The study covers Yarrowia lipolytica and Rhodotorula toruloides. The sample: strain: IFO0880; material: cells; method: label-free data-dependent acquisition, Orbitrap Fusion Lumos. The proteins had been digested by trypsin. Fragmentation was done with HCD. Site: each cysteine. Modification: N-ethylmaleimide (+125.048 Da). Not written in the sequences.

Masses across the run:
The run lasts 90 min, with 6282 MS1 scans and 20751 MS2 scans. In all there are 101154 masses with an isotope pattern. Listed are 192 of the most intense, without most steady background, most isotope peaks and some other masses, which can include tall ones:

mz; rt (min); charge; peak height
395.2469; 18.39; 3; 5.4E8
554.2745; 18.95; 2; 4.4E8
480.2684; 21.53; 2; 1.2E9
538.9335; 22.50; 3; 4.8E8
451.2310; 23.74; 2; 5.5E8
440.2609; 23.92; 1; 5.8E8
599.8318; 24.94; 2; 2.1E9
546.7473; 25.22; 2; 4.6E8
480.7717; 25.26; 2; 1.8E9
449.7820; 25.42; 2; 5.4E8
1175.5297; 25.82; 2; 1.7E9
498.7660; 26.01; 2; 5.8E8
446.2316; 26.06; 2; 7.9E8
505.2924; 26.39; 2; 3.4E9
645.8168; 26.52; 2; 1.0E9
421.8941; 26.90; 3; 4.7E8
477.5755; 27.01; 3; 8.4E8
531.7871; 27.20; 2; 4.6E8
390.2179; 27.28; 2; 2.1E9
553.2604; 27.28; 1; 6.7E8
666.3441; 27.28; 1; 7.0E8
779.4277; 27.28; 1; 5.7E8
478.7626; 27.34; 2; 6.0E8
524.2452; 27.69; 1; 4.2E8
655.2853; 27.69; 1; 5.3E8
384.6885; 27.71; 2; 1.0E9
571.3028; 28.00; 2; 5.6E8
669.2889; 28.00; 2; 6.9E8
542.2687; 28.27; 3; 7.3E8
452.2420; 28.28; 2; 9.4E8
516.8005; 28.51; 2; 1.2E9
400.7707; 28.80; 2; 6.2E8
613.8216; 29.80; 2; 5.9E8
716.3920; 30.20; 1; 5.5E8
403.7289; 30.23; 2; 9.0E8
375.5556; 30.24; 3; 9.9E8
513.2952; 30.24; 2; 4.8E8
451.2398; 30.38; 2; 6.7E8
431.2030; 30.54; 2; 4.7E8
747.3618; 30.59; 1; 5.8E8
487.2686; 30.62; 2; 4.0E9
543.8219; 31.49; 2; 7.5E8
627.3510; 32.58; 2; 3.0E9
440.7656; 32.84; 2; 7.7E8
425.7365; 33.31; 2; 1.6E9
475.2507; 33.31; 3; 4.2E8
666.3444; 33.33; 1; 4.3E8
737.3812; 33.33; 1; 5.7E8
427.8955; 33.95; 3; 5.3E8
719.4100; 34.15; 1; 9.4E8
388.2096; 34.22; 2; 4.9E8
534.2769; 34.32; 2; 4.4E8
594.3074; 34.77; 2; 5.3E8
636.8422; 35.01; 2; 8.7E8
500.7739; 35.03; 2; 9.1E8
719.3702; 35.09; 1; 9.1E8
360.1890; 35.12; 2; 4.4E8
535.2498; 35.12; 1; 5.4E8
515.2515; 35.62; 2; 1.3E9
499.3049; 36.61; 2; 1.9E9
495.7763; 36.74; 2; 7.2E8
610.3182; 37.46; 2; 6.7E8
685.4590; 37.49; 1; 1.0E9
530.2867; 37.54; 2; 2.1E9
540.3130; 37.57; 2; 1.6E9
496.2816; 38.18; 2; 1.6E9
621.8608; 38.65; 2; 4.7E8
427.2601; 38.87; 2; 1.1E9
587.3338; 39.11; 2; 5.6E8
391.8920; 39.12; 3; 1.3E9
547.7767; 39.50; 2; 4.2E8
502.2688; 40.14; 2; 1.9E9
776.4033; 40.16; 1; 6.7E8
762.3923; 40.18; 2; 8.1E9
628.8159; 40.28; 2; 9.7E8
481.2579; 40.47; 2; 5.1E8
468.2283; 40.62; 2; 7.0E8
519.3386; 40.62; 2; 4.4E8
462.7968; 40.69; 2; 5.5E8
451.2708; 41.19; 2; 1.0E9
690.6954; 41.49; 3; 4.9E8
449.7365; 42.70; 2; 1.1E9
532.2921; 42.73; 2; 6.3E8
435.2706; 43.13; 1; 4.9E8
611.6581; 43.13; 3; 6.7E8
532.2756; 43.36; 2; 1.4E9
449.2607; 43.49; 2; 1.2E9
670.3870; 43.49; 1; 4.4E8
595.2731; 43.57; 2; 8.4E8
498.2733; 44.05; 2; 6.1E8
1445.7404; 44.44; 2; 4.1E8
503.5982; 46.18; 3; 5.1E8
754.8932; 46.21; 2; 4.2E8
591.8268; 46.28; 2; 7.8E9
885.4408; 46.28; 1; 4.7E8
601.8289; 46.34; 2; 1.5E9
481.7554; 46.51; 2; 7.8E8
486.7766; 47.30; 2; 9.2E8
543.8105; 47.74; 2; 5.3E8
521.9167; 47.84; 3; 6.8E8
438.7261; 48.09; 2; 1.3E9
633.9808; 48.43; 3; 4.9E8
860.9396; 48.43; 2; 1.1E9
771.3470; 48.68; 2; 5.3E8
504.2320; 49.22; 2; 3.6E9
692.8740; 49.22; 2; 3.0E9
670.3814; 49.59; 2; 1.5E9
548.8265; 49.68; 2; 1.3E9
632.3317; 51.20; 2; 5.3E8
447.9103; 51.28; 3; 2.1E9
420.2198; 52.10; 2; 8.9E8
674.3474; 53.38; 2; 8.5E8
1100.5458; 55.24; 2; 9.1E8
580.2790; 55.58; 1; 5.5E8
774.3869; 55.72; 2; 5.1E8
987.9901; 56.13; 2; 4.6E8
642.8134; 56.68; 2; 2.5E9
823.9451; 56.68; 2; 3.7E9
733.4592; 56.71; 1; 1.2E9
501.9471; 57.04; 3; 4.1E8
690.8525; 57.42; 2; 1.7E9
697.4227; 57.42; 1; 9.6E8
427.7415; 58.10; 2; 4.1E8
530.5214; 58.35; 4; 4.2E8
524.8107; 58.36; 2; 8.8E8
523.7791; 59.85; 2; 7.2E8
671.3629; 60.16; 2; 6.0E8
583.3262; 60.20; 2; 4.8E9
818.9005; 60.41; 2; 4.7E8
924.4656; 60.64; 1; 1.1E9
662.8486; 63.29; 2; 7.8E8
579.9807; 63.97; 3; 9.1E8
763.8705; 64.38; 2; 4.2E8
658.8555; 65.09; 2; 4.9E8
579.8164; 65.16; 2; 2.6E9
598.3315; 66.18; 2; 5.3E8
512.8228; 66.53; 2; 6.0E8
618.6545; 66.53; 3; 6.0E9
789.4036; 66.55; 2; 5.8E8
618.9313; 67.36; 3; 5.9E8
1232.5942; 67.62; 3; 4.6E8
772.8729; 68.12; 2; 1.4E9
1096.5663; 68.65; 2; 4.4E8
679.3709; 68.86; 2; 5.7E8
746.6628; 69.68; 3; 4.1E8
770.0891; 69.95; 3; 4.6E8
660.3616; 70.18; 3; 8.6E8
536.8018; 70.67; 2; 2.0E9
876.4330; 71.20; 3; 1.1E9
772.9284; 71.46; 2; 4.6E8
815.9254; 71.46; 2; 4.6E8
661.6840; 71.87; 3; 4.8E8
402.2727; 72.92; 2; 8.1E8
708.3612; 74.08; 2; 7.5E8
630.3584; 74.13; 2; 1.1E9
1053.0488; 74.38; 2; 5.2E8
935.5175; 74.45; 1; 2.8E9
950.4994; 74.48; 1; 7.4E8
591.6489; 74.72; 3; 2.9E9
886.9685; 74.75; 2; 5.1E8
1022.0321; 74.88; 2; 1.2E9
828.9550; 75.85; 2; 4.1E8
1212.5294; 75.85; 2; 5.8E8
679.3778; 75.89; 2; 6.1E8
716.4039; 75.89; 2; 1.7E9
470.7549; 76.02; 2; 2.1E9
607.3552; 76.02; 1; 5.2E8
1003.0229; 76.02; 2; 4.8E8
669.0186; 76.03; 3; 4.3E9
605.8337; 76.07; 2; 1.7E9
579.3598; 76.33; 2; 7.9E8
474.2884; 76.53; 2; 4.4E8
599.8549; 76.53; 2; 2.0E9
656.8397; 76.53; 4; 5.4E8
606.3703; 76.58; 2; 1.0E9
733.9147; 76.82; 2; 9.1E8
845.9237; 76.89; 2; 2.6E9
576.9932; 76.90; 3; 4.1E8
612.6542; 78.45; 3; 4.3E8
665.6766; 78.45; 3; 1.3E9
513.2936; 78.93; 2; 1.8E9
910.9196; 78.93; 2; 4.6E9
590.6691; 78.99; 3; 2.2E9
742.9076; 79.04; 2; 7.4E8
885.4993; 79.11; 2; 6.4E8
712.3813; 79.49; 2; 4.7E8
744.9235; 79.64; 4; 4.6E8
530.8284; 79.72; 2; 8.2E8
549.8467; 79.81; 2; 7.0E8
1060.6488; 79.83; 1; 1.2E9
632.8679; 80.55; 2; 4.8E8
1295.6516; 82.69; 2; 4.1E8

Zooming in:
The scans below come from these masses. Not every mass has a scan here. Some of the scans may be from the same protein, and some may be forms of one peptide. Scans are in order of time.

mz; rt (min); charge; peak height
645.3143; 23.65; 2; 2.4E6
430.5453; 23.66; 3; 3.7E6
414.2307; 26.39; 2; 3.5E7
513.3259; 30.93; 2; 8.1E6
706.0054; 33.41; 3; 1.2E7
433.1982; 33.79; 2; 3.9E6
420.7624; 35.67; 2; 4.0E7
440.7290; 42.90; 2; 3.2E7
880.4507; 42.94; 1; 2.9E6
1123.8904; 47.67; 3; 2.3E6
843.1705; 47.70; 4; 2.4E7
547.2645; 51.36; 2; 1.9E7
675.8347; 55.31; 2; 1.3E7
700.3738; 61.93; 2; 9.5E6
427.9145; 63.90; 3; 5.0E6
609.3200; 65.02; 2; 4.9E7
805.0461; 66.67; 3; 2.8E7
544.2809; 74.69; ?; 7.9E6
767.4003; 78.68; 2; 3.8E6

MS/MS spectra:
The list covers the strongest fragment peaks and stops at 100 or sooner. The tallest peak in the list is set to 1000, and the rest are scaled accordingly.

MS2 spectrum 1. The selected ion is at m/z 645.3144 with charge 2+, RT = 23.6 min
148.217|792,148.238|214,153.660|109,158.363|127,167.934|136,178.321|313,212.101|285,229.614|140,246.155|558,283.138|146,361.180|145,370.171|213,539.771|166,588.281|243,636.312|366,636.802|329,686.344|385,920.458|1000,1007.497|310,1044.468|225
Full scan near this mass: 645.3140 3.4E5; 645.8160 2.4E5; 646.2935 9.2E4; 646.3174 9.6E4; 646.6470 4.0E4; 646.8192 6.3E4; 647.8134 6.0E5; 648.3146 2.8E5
Call: NPASPHPLDDAR, probability 0.99
Source protein: BY PROTMAP: gi|472588188|gb|EMS25660.1| nucleoporin [Rhodosporidium toruloides NP11] gi|647395974|emb|CDR37945.1| RHTO0S03e01200g1_1 [Rhodosporidium toruloides] (FGENESH: predicted gene_8.77, A0A0K3CMG7)
Fragment annotation: y8+ at 920.458, y2+ at 246.155, y6+ at 686.344, precursor-H2O++ at 636.312, precursor-NH3++ at 636.802, y9+ at 1007.497, b2+ at 212.101, b10+ at 1044.468, b4+ at 370.171, y10++ at 539.771, b3+ at 283.138, y3+ at 361.180

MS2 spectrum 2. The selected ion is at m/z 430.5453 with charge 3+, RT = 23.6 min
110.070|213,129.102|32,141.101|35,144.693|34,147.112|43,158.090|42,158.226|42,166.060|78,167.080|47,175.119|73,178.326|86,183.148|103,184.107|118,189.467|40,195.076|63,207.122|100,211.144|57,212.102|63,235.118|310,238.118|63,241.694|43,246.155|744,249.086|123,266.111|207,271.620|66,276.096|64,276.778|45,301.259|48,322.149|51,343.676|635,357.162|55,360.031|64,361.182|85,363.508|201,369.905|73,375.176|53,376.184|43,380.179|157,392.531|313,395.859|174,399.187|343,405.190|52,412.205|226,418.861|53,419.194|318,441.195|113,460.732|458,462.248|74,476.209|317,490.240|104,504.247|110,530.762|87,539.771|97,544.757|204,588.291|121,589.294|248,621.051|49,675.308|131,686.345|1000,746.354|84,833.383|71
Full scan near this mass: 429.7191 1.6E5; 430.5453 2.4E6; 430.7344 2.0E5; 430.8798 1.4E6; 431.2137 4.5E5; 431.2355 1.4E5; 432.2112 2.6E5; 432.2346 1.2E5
Same neutral mass as scan 1, at another charge and at about the same time. Shared peaks include scan 1's b2+, y2+, y3+, y6+ and y10++.
Call: NPASPHPLDDAR, probability 0.99
Source protein: BY PROTMAP: gi|472588188|gb|EMS25660.1| nucleoporin [Rhodosporidium toruloides NP11] gi|647395974|emb|CDR37945.1| RHTO0S03e01200g1_1 [Rhodosporidium toruloides] (FGENESH: predicted gene_8.77, A0A0K3CMG7)
Fragment annotation: y6+ at 686.345, y2+ at 246.155, y6++ at 343.676, y8++ at 460.732, y4+ at 476.209, y11+++ at 392.531, internal PH at 235.118, y5+ at 589.294, y7++ at 412.205, immonium H at 110.070, b3-NH3+ at 266.111, internal PHPLDD at 675.308, y11++ at 588.291, a2+ at 184.107, internal PLDD at 441.195, y9++ at 504.247, internal PASPH at 490.240, internal PL-CO at 183.148, internal PH-CO at 207.122, y10++ at 539.771, y10-H2O++ at 530.762, y3+ at 361.182, y1+ at 175.119, b2+ at 212.102, b2-NH3+ at 195.076, internal PL at 211.144, internal SPH at 322.149, y1-NH3+ at 158.090

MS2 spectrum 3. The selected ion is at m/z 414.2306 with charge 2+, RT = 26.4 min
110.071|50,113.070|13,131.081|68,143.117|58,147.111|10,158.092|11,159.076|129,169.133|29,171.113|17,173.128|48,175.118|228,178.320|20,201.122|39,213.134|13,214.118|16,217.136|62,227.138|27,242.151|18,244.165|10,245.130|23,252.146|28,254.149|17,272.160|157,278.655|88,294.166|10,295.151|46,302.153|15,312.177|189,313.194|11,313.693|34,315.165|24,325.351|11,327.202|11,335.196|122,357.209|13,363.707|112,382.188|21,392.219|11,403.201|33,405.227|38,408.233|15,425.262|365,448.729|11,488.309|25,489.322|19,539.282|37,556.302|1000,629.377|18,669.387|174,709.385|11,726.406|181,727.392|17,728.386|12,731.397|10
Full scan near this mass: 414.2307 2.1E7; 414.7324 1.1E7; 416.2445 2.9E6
Call: TGIMIHR, probability 0.99
Source protein: BY PROTMAP: gi|342319798|gb|EGU11744.1| putative Phosphoribosylglycinamide formyltransferase [Rhodotorula glutinis ATCC 204091] (FGENESH: predicted gene_4.78, A0A0K3CGY1)
Fragment annotation: y4+ at 556.302, y3+ at 425.262, y1+ at 175.118, y2+ at 312.177, y6+ at 726.406, y5+ at 669.387, b3+ at 272.160, b2+ at 159.076, y5++ at 335.196, y6++ at 363.707, y4++ at 278.655, a2+ at 131.081, internal IM-CO at 217.136, internal GI-CO at 143.117, immonium H at 110.071, y2-NH3+ at 295.151, precursor-H2O++ at 405.227, b4+ at 403.201, internal IM at 245.130, internal MIH at 382.188, b3-H2O+ at 254.149, internal GI at 171.113, internal GIM at 302.153, y3-NH3+ at 408.233, y6-NH3+ at 709.385, y1-NH3+ at 158.092, a3+ at 244.165, y2-H2O+ at 294.166

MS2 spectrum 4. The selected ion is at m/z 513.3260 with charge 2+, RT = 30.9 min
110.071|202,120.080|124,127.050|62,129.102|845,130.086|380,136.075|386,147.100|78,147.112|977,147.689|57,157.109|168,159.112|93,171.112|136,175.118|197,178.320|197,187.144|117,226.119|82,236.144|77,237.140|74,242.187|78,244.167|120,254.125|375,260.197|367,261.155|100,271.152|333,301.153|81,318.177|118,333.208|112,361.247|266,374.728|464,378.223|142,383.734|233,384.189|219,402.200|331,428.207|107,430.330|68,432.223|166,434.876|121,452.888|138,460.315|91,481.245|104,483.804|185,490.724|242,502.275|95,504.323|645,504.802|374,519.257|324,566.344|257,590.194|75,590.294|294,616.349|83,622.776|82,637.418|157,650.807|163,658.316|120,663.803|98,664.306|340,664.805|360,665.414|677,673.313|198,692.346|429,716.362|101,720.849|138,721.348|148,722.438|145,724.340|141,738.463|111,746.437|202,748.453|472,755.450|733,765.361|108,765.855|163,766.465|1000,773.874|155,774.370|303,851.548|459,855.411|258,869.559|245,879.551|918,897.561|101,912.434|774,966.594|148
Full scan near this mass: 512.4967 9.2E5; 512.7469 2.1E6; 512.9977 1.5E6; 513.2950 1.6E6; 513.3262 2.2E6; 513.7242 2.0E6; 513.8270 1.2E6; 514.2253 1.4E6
Call: RPVAAAVTLK, probability 0.75
Source protein: BY PROTMAP: gi|472588188|gb|EMS25660.1| nucleoporin [Rhodosporidium toruloides NP11] gi|647395974|emb|CDR37945.1| RHTO0S03e01200g1_1 [Rhodosporidium toruloides] (FGENESH: predicted gene_8.77, A0A0K3CMG7), if the peptide is right
Fragment annotation: b8+ at 766.465, y1+ at 147.112, b9+ at 879.551, y1-H2O+ at 129.102, b7+ at 665.414, precursor-H2O++ at 504.323, b8-H2O+ at 748.453, b8-H2O++ at 374.728, y9-H2O+ at 851.548, y1-NH3+ at 130.086, y2+ at 260.197, y3+ at 361.247, b6+ at 566.344, y9+ at 869.559, b8++ at 383.734, a7+ at 637.418, b7++ at 333.208, a8+ at 738.463, y4+ at 460.315, y2-H2O+ at 242.187, b2-NH3+ at 237.140
Looks chimeric with: KGDTVTM(+15.99)HYHGTLASNGNK [z=4] - b3+ at 301.153, y3+ at 318.177, b4+ at 402.200, y4+ at 432.223, y5+ at 519.257, y6+ at 590.294

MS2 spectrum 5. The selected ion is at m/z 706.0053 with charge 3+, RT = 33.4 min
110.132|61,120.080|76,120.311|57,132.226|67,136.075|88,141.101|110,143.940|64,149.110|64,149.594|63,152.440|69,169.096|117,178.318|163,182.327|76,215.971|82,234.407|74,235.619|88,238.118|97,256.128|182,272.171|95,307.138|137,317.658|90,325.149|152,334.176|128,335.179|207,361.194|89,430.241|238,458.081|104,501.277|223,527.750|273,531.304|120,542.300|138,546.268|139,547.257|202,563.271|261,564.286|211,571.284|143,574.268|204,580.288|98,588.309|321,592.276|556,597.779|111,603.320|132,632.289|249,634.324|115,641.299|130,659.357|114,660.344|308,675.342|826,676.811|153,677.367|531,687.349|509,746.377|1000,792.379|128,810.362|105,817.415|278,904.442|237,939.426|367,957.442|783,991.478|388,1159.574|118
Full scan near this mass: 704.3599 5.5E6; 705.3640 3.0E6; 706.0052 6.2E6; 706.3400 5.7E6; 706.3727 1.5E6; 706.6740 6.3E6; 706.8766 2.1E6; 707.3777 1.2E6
Call: SPSAAHSATFPASSAASSASAPR, probability 0.98
Source protein: non-specific serine/threonine protein kinase (FGENESH: predicted gene_9.447, A0A0K3CLB2)
Fragment annotation: y8+ at 746.377, y7+ at 675.342, b10+ at 957.442, y11+ at 991.478, b10-H2O+ at 939.426, y6+ at 588.309, y9+ at 817.415, b11++ at 527.750, b12++ at 563.271, y4+ at 430.241, y10+ at 904.442, y5+ at 501.277, internal PSA at 256.128, b15-H2O++ at 676.811, b4-H2O+ at 325.149, y6-NH3+ at 571.284, b14-H2O++ at 641.299, y13+ at 1159.574, internal PA at 169.096, b13-H2O++ at 597.779, internal PA-CO at 141.101, y13++ at 580.288, internal PSA-H2O at 238.118, y2+ at 272.171, immonium F at 120.080

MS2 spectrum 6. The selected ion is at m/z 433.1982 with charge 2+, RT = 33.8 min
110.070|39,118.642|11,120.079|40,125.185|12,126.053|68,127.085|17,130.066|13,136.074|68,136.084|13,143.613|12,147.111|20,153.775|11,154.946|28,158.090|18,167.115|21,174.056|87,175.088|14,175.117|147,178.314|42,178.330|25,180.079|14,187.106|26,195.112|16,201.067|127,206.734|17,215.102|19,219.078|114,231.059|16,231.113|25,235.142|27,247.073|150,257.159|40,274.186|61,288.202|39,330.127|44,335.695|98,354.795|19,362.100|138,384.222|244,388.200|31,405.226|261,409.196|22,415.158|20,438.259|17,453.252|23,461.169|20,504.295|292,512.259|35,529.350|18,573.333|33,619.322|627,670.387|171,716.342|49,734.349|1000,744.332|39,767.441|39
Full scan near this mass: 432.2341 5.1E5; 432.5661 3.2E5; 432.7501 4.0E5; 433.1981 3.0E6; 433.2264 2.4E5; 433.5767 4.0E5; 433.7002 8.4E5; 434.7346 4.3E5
Call: MDDVMVR, probability 0.99
Source protein: non-specific serine/threonine protein kinase (FGENESH: predicted gene_9.447, A0A0K3CLB2)
Fragment annotation: y6+ at 734.349, y5+ at 619.322, y4+ at 504.295, y3+ at 405.226, b2+ at 247.073, y1+ at 175.117, b3+ at 362.100, a2+ at 219.078, y2+ at 274.186, y6-H2O+ at 716.342, internal DDV at 330.127, y2-NH3+ at 257.159, y3-NH3+ at 388.200, internal DV-CO at 187.106, internal VM at 231.113, b4+ at 461.169, internal DV at 215.102, y1-NH3+ at 158.090, internal DD at 231.059

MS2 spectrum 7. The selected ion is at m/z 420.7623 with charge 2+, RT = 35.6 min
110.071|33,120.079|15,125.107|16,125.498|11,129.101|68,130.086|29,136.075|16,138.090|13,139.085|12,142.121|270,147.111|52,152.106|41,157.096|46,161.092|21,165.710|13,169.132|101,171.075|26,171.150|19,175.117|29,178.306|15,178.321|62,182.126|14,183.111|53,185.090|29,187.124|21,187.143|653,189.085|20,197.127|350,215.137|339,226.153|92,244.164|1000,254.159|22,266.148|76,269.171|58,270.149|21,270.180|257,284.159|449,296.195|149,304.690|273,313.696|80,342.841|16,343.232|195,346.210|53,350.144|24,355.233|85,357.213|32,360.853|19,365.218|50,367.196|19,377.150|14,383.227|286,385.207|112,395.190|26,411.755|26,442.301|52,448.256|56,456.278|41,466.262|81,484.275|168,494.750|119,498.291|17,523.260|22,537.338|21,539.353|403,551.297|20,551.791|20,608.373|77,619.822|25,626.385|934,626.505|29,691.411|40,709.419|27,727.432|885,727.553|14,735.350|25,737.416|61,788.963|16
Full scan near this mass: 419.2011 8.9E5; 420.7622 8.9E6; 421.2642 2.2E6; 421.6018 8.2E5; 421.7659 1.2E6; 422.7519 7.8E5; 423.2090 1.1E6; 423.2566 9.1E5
Call: ITSPVVPK, probability 0.99
Source protein: Phosphatidylserine decarboxylase proenzyme 2 (PSD2, A0A2S9ZWU2)
Fragment annotation: y2+ at 244.164, y6+ at 626.385, y7+ at 727.432, a2+ at 187.143, b3-H2O+ at 284.159, y5+ at 539.353, b2-H2O+ at 197.127, b2+ at 215.137, internal SPVV at 383.227, y6-H2O++ at 304.690, y5++ at 270.180, y3+ at 343.232, internal PVV at 296.195, internal TSPV at 385.207, y2-H2O+ at 226.153, y6++ at 313.696, y6-H2O+ at 608.373, y1-H2O+ at 129.101, y1+ at 147.111, y4+ at 442.301, internal SP-CO at 157.096, y1-NH3+ at 130.086, internal SP at 185.090, y7-H2O+ at 709.419, precursor-H2O++ at 411.755, internal TS-H2O at 171.075, internal TS-CO at 161.092, internal TS at 189.085, b5+ at 498.291

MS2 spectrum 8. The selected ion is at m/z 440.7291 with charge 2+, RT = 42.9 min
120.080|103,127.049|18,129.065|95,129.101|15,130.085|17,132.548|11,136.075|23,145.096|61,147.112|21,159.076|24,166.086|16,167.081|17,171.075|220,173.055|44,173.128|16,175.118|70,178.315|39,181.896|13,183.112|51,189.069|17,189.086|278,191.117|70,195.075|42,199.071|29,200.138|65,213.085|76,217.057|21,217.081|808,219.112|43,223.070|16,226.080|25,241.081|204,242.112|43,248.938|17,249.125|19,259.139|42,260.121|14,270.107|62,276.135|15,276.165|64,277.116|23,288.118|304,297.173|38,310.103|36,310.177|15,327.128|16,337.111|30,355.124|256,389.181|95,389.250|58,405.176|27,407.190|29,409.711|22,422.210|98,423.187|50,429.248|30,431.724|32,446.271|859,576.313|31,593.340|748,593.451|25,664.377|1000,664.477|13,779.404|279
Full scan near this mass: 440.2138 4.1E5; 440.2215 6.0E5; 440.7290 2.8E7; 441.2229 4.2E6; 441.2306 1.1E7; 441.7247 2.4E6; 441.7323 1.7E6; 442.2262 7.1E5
Call: TDAFGLTR, probability 0.99
Source protein: BY PROTMAP: gi|342319798|gb|EGU11744.1| putative Phosphoribosylglycinamide formyltransferase [Rhodotorula glutinis ATCC 204091] (FGENESH: predicted gene_4.78, A0A0K3CGY1)
Fragment annotation: y6+ at 664.377, y4+ at 446.271, b2+ at 217.081, y5+ at 593.340, b3+ at 288.118, y7+ at 779.404, a2+ at 189.086, immonium F at 120.080, y1+ at 175.118, internal AF-CO at 191.117, y2+ at 276.165, b3-H2O+ at 270.107, y3+ at 389.250, internal AF at 219.112, y2-NH3+ at 259.139, y5++ at 297.173, precursor-H2O++ at 431.724, y5-NH3+ at 576.313, y4-NH3+ at 429.248, b2-H2O+ at 199.071, internal AFG at 276.135, a3+ at 260.121

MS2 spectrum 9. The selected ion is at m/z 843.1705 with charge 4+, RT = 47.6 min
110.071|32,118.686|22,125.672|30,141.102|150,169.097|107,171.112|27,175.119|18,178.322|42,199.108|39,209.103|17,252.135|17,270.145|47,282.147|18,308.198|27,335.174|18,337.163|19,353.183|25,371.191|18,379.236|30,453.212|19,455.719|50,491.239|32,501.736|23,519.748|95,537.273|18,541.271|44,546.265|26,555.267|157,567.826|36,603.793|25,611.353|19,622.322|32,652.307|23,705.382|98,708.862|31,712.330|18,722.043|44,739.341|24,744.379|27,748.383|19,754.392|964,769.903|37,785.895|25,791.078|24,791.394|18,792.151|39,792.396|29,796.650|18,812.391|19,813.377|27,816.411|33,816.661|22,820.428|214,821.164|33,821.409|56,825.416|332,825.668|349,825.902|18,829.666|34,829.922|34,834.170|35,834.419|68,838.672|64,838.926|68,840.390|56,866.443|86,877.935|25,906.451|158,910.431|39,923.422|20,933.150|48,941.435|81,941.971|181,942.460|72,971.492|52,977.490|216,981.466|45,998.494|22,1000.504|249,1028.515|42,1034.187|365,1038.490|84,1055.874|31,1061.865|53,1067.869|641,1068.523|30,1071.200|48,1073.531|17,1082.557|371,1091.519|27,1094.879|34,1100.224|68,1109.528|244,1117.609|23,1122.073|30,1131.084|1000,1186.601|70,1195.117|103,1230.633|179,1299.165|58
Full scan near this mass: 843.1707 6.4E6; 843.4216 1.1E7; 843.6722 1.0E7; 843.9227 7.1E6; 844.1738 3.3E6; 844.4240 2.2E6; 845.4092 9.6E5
Call: APTTSDSLHAQPPLAAGDTESTSPSPAPSPGLRR, probability 0.99
Source protein: Phosphatidylserine decarboxylase proenzyme 2 (PSD2, A0A2S9ZWU2)
Fragment annotation: y23++ at 1131.084, y23+++ at 754.392, y32+++ at 1067.869, y22++ at 1082.557, y31+++ at 1034.187, y33++++ M+1 at 825.668, y33++++ at 825.416, y30+++ at 1000.504, b11+ at 1109.528, y20++ at 977.490, y16++ at 820.428, y19++ at 941.971, y25++ at 1230.633, y18++ at 906.451, b11++ at 555.267, a2+ at 141.102, b2+ at 169.097, y24++ at 1195.117, y14++ at 705.382, y26+++ at 866.443, y24-NH3++ at 1186.601, y33+++ at 1100.224, precursor-NH3++++ at 838.926, precursor-H2O++++ at 838.672, y26++ at 1299.165, y29+++ at 971.492, b9++ at 455.719, y28+++ at 933.150, b3+ at 270.145, b10+ at 981.466, y22+++ at 722.043, b9+ at 910.431, internal PT at 199.108, y15++ at 769.903, y11++ at 567.826, b10++ at 491.239, immonium H at 110.071, b14++ at 708.862, y23-H2O++ at 1122.073, internal PPLA at 379.236, internal GL at 171.112, internal PPL at 308.198, b11-H2O+ at 1091.519, b15++ at 744.379, b11-H2O++ at 546.265, b4-H2O+ at 353.183, b12++ at 603.793, y17++ at 877.935, y11-NH3+ at 1117.609, internal DSLH at 453.212, internal HAQ at 337.163, b4+ at 371.191, y1+ at 175.119, internal PSP at 282.147, b3-H2O+ at 252.135, internal HA at 209.103

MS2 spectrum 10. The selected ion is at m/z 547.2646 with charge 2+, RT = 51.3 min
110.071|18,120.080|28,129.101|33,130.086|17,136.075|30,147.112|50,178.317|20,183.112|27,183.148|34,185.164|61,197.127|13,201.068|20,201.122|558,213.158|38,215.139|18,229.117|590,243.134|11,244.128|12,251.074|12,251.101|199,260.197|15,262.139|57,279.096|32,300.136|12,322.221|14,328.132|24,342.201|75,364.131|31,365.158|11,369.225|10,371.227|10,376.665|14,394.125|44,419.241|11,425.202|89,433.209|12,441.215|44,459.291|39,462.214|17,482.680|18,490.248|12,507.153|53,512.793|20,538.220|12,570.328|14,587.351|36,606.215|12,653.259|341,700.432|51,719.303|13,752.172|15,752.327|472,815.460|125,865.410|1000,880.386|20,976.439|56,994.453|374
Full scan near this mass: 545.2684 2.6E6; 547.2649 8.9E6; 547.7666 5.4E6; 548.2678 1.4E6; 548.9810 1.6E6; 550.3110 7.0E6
Call: VEIVCYDK, probability 0.99
Source protein: Phosphatidylserine decarboxylase proenzyme 2 (PSD2, A0A2S9ZWU2)
Fragment annotation: y6+ at 865.410, b2+ at 229.117, a2+ at 201.122, y5+ at 752.327, y7+ at 994.453, y4+ at 653.259, internal YD-CO at 251.101, y3+ at 425.202, b3+ at 342.201, internal IV-CO at 185.164, y2+ at 262.139, y7-H2O+ at 976.439, internal CYD at 507.153, y1+ at 147.112, internal IVC at 441.215, internal IV at 213.158, y1-H2O+ at 129.101, internal YD at 279.096, immonium Y at 136.075, internal VC at 328.132, internal EI-CO at 215.139, y1-NH3+ at 130.086, y5++ at 376.665, internal VC-CO at 300.136, y2-H2O+ at 244.128, y6++ at 433.209, internal EI at 243.134

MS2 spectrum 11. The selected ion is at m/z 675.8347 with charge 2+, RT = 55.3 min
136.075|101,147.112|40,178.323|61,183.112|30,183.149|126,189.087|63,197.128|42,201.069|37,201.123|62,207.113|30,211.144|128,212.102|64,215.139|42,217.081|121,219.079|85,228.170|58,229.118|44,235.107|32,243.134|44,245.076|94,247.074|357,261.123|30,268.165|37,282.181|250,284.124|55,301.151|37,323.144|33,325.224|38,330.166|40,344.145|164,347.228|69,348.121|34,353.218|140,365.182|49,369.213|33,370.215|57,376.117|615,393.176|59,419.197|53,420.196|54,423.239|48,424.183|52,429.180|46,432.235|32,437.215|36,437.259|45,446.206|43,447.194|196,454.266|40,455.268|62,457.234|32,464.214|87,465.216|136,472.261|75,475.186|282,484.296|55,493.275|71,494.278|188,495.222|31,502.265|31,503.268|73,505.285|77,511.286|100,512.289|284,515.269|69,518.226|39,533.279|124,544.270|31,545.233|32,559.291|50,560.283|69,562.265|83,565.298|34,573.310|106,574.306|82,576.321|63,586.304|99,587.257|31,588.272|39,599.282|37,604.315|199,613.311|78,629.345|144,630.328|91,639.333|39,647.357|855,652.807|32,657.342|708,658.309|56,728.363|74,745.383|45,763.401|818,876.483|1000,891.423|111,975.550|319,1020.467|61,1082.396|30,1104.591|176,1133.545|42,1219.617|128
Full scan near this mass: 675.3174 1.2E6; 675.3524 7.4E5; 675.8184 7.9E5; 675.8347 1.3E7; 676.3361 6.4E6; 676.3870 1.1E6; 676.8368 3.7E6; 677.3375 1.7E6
Call: MDEVISPTMTVK, probability 0.99
Source protein: Cytochrome c oxidase subunit 2 (FGENESH: predicted gene_4.2, A0A0K3CCV0)
Fragment annotation: y8+ at 876.483, y7+ at 763.401, b3+ at 376.117, b2+ at 247.074, y9+ at 975.550, b4+ at 475.186, y10+ at 1104.591, internal DEV at 344.145, y11+ at 1219.617, a2+ at 219.079, y3+ at 347.228, y2-H2O+ at 228.170, y7-H2O+ at 745.383, y1+ at 147.112, b5+ at 588.272, a3+ at 348.121

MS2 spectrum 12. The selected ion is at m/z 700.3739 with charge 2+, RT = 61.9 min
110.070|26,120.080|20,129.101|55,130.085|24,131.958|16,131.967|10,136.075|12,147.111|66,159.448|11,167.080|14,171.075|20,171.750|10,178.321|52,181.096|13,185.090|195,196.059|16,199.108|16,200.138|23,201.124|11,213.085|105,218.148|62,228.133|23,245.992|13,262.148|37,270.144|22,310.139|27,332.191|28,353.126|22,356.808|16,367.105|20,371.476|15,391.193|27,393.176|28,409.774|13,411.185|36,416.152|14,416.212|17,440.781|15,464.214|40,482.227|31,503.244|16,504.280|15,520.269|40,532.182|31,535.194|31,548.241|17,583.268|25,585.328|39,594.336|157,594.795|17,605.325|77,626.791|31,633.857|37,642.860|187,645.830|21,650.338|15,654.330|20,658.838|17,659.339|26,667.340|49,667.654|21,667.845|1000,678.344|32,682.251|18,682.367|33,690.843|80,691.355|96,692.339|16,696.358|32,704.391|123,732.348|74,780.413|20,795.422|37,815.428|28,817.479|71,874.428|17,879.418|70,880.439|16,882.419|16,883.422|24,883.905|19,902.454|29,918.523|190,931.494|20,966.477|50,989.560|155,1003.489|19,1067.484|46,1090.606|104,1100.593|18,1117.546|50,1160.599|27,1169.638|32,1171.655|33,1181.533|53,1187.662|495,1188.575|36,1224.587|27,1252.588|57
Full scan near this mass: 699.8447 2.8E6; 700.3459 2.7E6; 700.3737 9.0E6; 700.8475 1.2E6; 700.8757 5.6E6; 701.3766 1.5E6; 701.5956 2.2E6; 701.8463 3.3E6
Call: DPPTATLVTLESR, probability 0.99
Source protein: non-specific serine/threonine protein kinase (FGENESH: predicted gene_6.197, A0A0K3CCE8)
Fragment annotation: y11+ at 1187.662, a2+ at 185.090, y8+ at 918.523, y12++ at 642.860, y11++ at 594.336, y9+ at 989.560, y6+ at 704.391, b2+ at 213.085, y10+ at 1090.606, y5+ at 605.325, y7+ at 817.479, b5-H2O+ at 464.214, y11-H2O++ at 585.328, b8+ at 795.422, y2+ at 262.148, y12-H2O++ at 633.857, b4+ at 411.185, y11-H2O+ at 1169.638, b7-H2O+ at 678.344, b7+ at 696.358, b5+ at 482.227, b4-H2O+ at 393.176, y3+ at 391.193, b3+ at 310.139, b6+ at 583.268, internal PTA at 270.144, internal PT at 199.108, y4+ at 504.280, internal PT-H2O at 181.096, internal VT at 201.124

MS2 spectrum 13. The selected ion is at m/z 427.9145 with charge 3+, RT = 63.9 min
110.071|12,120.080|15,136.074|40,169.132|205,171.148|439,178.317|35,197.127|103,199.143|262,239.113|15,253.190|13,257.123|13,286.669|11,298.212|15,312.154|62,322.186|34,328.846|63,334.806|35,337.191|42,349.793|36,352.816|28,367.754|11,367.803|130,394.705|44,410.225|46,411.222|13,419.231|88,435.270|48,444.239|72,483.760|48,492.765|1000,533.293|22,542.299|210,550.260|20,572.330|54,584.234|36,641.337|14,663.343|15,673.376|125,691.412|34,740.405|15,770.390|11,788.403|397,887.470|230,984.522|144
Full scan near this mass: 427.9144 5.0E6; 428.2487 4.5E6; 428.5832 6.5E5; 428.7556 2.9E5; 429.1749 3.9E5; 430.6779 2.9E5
Call: VVVPVDTHIRF, probability 0.99
Source protein: Cytochrome c oxidase subunit 2 (FGENESH: predicted gene_4.2, A0A0K3CCV0)
Fragment annotation: y8++ at 492.765, a2+ at 171.148, y6+ at 788.403, b2+ at 199.143, y7+ at 887.470, y9++ at 542.299, internal VP-CO at 169.132, y8+ at 984.522, y5+ at 673.376, internal VP at 197.127, y7++ at 444.239, y8+++ at 328.846, internal PVD at 312.154, y4+ at 572.330, y8-H2O++ at 483.760, y3+ at 435.270, y6++ at 394.705, y5++ at 337.191, y2+ at 322.186, y9-H2O++ at 533.293, internal PVDTH at 550.260, b3+ at 298.212, internal TH at 239.113, immonium F at 120.080, internal PVDTHI at 663.343, internal VPVD at 411.222, immonium H at 110.071, y6-H2O+ at 770.390, y4++ at 286.669

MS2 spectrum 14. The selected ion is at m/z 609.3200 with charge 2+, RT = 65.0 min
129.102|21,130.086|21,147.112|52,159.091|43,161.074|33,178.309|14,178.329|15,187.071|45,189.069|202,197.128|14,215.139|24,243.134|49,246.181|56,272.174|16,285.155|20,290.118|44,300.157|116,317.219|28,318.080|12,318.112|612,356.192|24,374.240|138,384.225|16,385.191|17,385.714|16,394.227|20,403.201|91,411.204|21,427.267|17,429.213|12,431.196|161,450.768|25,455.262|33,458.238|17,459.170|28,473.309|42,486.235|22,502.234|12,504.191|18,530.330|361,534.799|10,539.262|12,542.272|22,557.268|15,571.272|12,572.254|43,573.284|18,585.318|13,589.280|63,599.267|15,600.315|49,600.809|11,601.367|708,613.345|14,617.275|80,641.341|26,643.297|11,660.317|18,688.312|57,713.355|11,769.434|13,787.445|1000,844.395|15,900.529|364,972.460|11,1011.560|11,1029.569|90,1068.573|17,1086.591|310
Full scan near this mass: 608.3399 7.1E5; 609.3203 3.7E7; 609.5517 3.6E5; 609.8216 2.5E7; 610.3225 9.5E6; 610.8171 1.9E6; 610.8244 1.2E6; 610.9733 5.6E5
Call: MGELWAGVGAVK, probability 0.99
Source protein: BY PROTMAP: gi|472584521|gb|EMS22107.1| nucleoporin Nup44 [Rhodosporidium toruloides NP11] gi|647399372|emb|CDR43998.1| RHTO0S08e09142g1_1 [Rhodosporidium toruloides] (FGENESH: predicted gene_5.621, A0A0K3CFB3)
Fragment annotation: y8+ at 787.445, y7+ at 601.367, b3+ at 318.112, y9+ at 900.529, y6+ at 530.330, y11+ at 1086.591, b2+ at 189.069, b4+ at 431.196, y4+ at 374.240, internal GEL at 300.157, a4+ at 403.201, y10+ at 1029.569, b5+ at 617.275, a5+ at 589.280, b6+ at 688.312, y2+ at 246.181, y1+ at 147.112, precursor-H2O++ at 600.315, internal EL at 243.134, internal GE at 187.071, a3+ at 290.118, immonium W at 159.091, y5+ at 473.309, a2+ at 161.074, y3+ at 317.219, y9++ at 450.768, internal EL-CO at 215.139, internal GELW at 486.235, y1-H2O+ at 129.102, internal ELW-H2O at 411.204, y1-NH3+ at 130.086, internal AGVG at 285.155, y8++ at 394.227, a6+ at 660.317, y8-NH3++ at 385.714, b5-H2O+ at 599.267, b8+ at 844.395, internal ELW at 429.213, b10+ at 972.460, y10-H2O+ at 1011.560, precursor-NH3++ at 600.809, y11-H2O++ at 534.799

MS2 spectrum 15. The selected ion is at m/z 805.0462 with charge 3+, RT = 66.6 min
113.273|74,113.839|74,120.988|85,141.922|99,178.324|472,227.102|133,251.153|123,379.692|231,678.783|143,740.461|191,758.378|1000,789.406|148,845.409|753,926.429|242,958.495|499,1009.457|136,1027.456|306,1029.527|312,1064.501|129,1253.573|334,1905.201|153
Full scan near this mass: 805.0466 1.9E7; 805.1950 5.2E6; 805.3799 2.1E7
Call: VCANHYITPEMALSPNIGSDR, probability 0.90
Source protein: BY PROTMAP: gi|472587195|gb|EMS24694.1| ran-specific GTPase-activating protein [Rhodosporidium toruloides NP11] gi|647394618|emb|CDR35850.1| RHTO0S01e08548g1_1 [Rhodosporidium toruloides] (FGENESH: predicted gene_2.494, A0A0K3C708)
Fragment annotation: y7+ at 758.378, y8+ at 845.409, y9+ at 958.495, b10+ at 1253.573, y10+ at 1029.527, b8+ at 1027.456, b7+ at 926.429, y7++ at 379.692, b8-H2O+ at 1009.457, internal PE at 227.102

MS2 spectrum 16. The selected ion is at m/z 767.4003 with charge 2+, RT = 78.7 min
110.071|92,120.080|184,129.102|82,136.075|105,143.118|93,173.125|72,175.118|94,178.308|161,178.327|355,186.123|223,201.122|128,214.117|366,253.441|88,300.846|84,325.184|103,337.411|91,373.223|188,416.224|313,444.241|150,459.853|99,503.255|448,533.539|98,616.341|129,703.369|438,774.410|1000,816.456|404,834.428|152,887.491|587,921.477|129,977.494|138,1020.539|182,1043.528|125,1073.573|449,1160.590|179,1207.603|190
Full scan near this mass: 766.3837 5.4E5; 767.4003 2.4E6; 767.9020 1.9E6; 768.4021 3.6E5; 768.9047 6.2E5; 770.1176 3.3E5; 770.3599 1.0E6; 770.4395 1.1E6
Call: GLTTSWLASLSPGSR via the M+1 peak, probability 0.90
Source protein: FGENESH: predicted gene_13.232 protein (FGENESH: predicted gene_13.232, A0A0K3CTJ5)
Fragment annotation: y8+ at 774.410, y9+ at 887.491, y10+ at 1073.573, y5+ at 503.255, y7+ at 703.369, y4+ at 416.224, y11+ at 1160.590, y6+ at 616.341, internal SL at 201.122, y1+ at 175.118, a2+ at 143.118

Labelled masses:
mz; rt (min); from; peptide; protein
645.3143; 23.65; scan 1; NPASPHPLDDAR; BY PROTMAP: gi|472588188|gb|EMS25660.1| nucleoporin [Rhodosporidium toruloides NP11] gi|647395974|emb|CDR37945.1| RHTO0S03e01200g1_1 [Rhodosporidium toruloides] (A0A0K3CMG7)
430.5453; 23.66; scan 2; NPASPHPLDDAR; BY PROTMAP: gi|472588188|gb|EMS25660.1| nucleoporin [Rhodosporidium toruloides NP11] gi|647395974|emb|CDR37945.1| RHTO0S03e01200g1_1 [Rhodosporidium toruloides] (A0A0K3CMG7)
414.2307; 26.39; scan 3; TGIMIHR; BY PROTMAP: gi|342319798|gb|EGU11744.1| putative Phosphoribosylglycinamide formyltransferase [Rhodotorula glutinis ATCC 204091] (A0A0K3CGY1)
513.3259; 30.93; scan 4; RPVAAAVTLK (uncertain); BY PROTMAP: gi|472588188|gb|EMS25660.1| nucleoporin [Rhodosporidium toruloides NP11] gi|647395974|emb|CDR37945.1| RHTO0S03e01200g1_1 [Rhodosporidium toruloides] (A0A0K3CMG7), if the peptide is right
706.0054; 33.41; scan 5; SPSAAHSATFPASSAASSASAPR; non-specific serine/threonine protein kinase (A0A0K3CLB2)
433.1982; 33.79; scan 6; MDDVMVR; non-specific serine/threonine protein kinase (A0A0K3CLB2)
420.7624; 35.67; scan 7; ITSPVVPK; PSD2
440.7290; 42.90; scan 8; TDAFGLTR; BY PROTMAP: gi|342319798|gb|EGU11744.1| putative Phosphoribosylglycinamide formyltransferase [Rhodotorula glutinis ATCC 204091] (A0A0K3CGY1)
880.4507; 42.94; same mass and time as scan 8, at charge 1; TDAFGLTR; BY PROTMAP: gi|342319798|gb|EGU11744.1| putative Phosphoribosylglycinamide formyltransferase [Rhodotorula glutinis ATCC 204091] (A0A0K3CGY1)
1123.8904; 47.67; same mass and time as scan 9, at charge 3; APTTSDSLHAQPPLAAGDTESTSPSPAPSPGLRR; PSD2
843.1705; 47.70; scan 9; APTTSDSLHAQPPLAAGDTESTSPSPAPSPGLRR; PSD2
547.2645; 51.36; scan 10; VEIVCYDK; PSD2
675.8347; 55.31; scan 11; MDEVISPTMTVK; Cytochrome c oxidase subunit 2 (A0A0K3CCV0)
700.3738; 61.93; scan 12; DPPTATLVTLESR; non-specific serine/threonine protein kinase (A0A0K3CCE8)
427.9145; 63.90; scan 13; VVVPVDTHIRF; Cytochrome c oxidase subunit 2 (A0A0K3CCV0)
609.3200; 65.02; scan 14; MGELWAGVGAVK; BY PROTMAP: gi|472584521|gb|EMS22107.1| nucleoporin Nup44 [Rhodosporidium toruloides NP11] gi|647399372|emb|CDR43998.1| RHTO0S08e09142g1_1 [Rhodosporidium toruloides] (A0A0K3CFB3)
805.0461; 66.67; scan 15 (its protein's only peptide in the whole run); VCANHYITPEMALSPNIGSDR; BY PROTMAP: gi|472587195|gb|EMS24694.1| ran-specific GTPase-activating protein [Rhodosporidium toruloides NP11] gi|647394618|emb|CDR35850.1| RHTO0S01e08548g1_1 [Rhodosporidium toruloides] (A0A0K3C708) (rests on one peptide)
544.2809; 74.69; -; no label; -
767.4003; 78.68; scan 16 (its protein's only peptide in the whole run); GLTTSWLASLSPGSR via the M+1 peak; FGENESH: predicted gene_13.232 protein (A0A0K3CTJ5) (rests on one peptide)

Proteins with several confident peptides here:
- Scans 3 and 8: 2 peptides of BY PROTMAP: gi|342319798|gb|EGU11744.1| putative Phosphoribosylglycinamide formyltransferase [Rhodotorula glutinis ATCC 204091] (FGENESH: predicted gene_4.78, A0A0K3CGY1). These scans cover residues 77-84 and 273-279 of its 1001 residues.
- Scans 5 and 6: 2 peptides of non-specific serine/threonine protein kinase (FGENESH: predicted gene_9.447, A0A0K3CLB2). These scans cover residues 662-668 and 695-717 of its 862 residues.
- Scans 7, 9 and 10: 3 peptides of Phosphatidylserine decarboxylase proenzyme 2 (PSD2, A0A2S9ZWU2). These scans cover residues 4-37, 121-128 and 167-174 of its 1253 residues.
- Scans 11 and 13: 2 peptides of Cytochrome c oxidase subunit 2 (FGENESH: predicted gene_4.2, A0A0K3CCV0). These scans cover residues 72-83 and 131-141 of its 188 residues.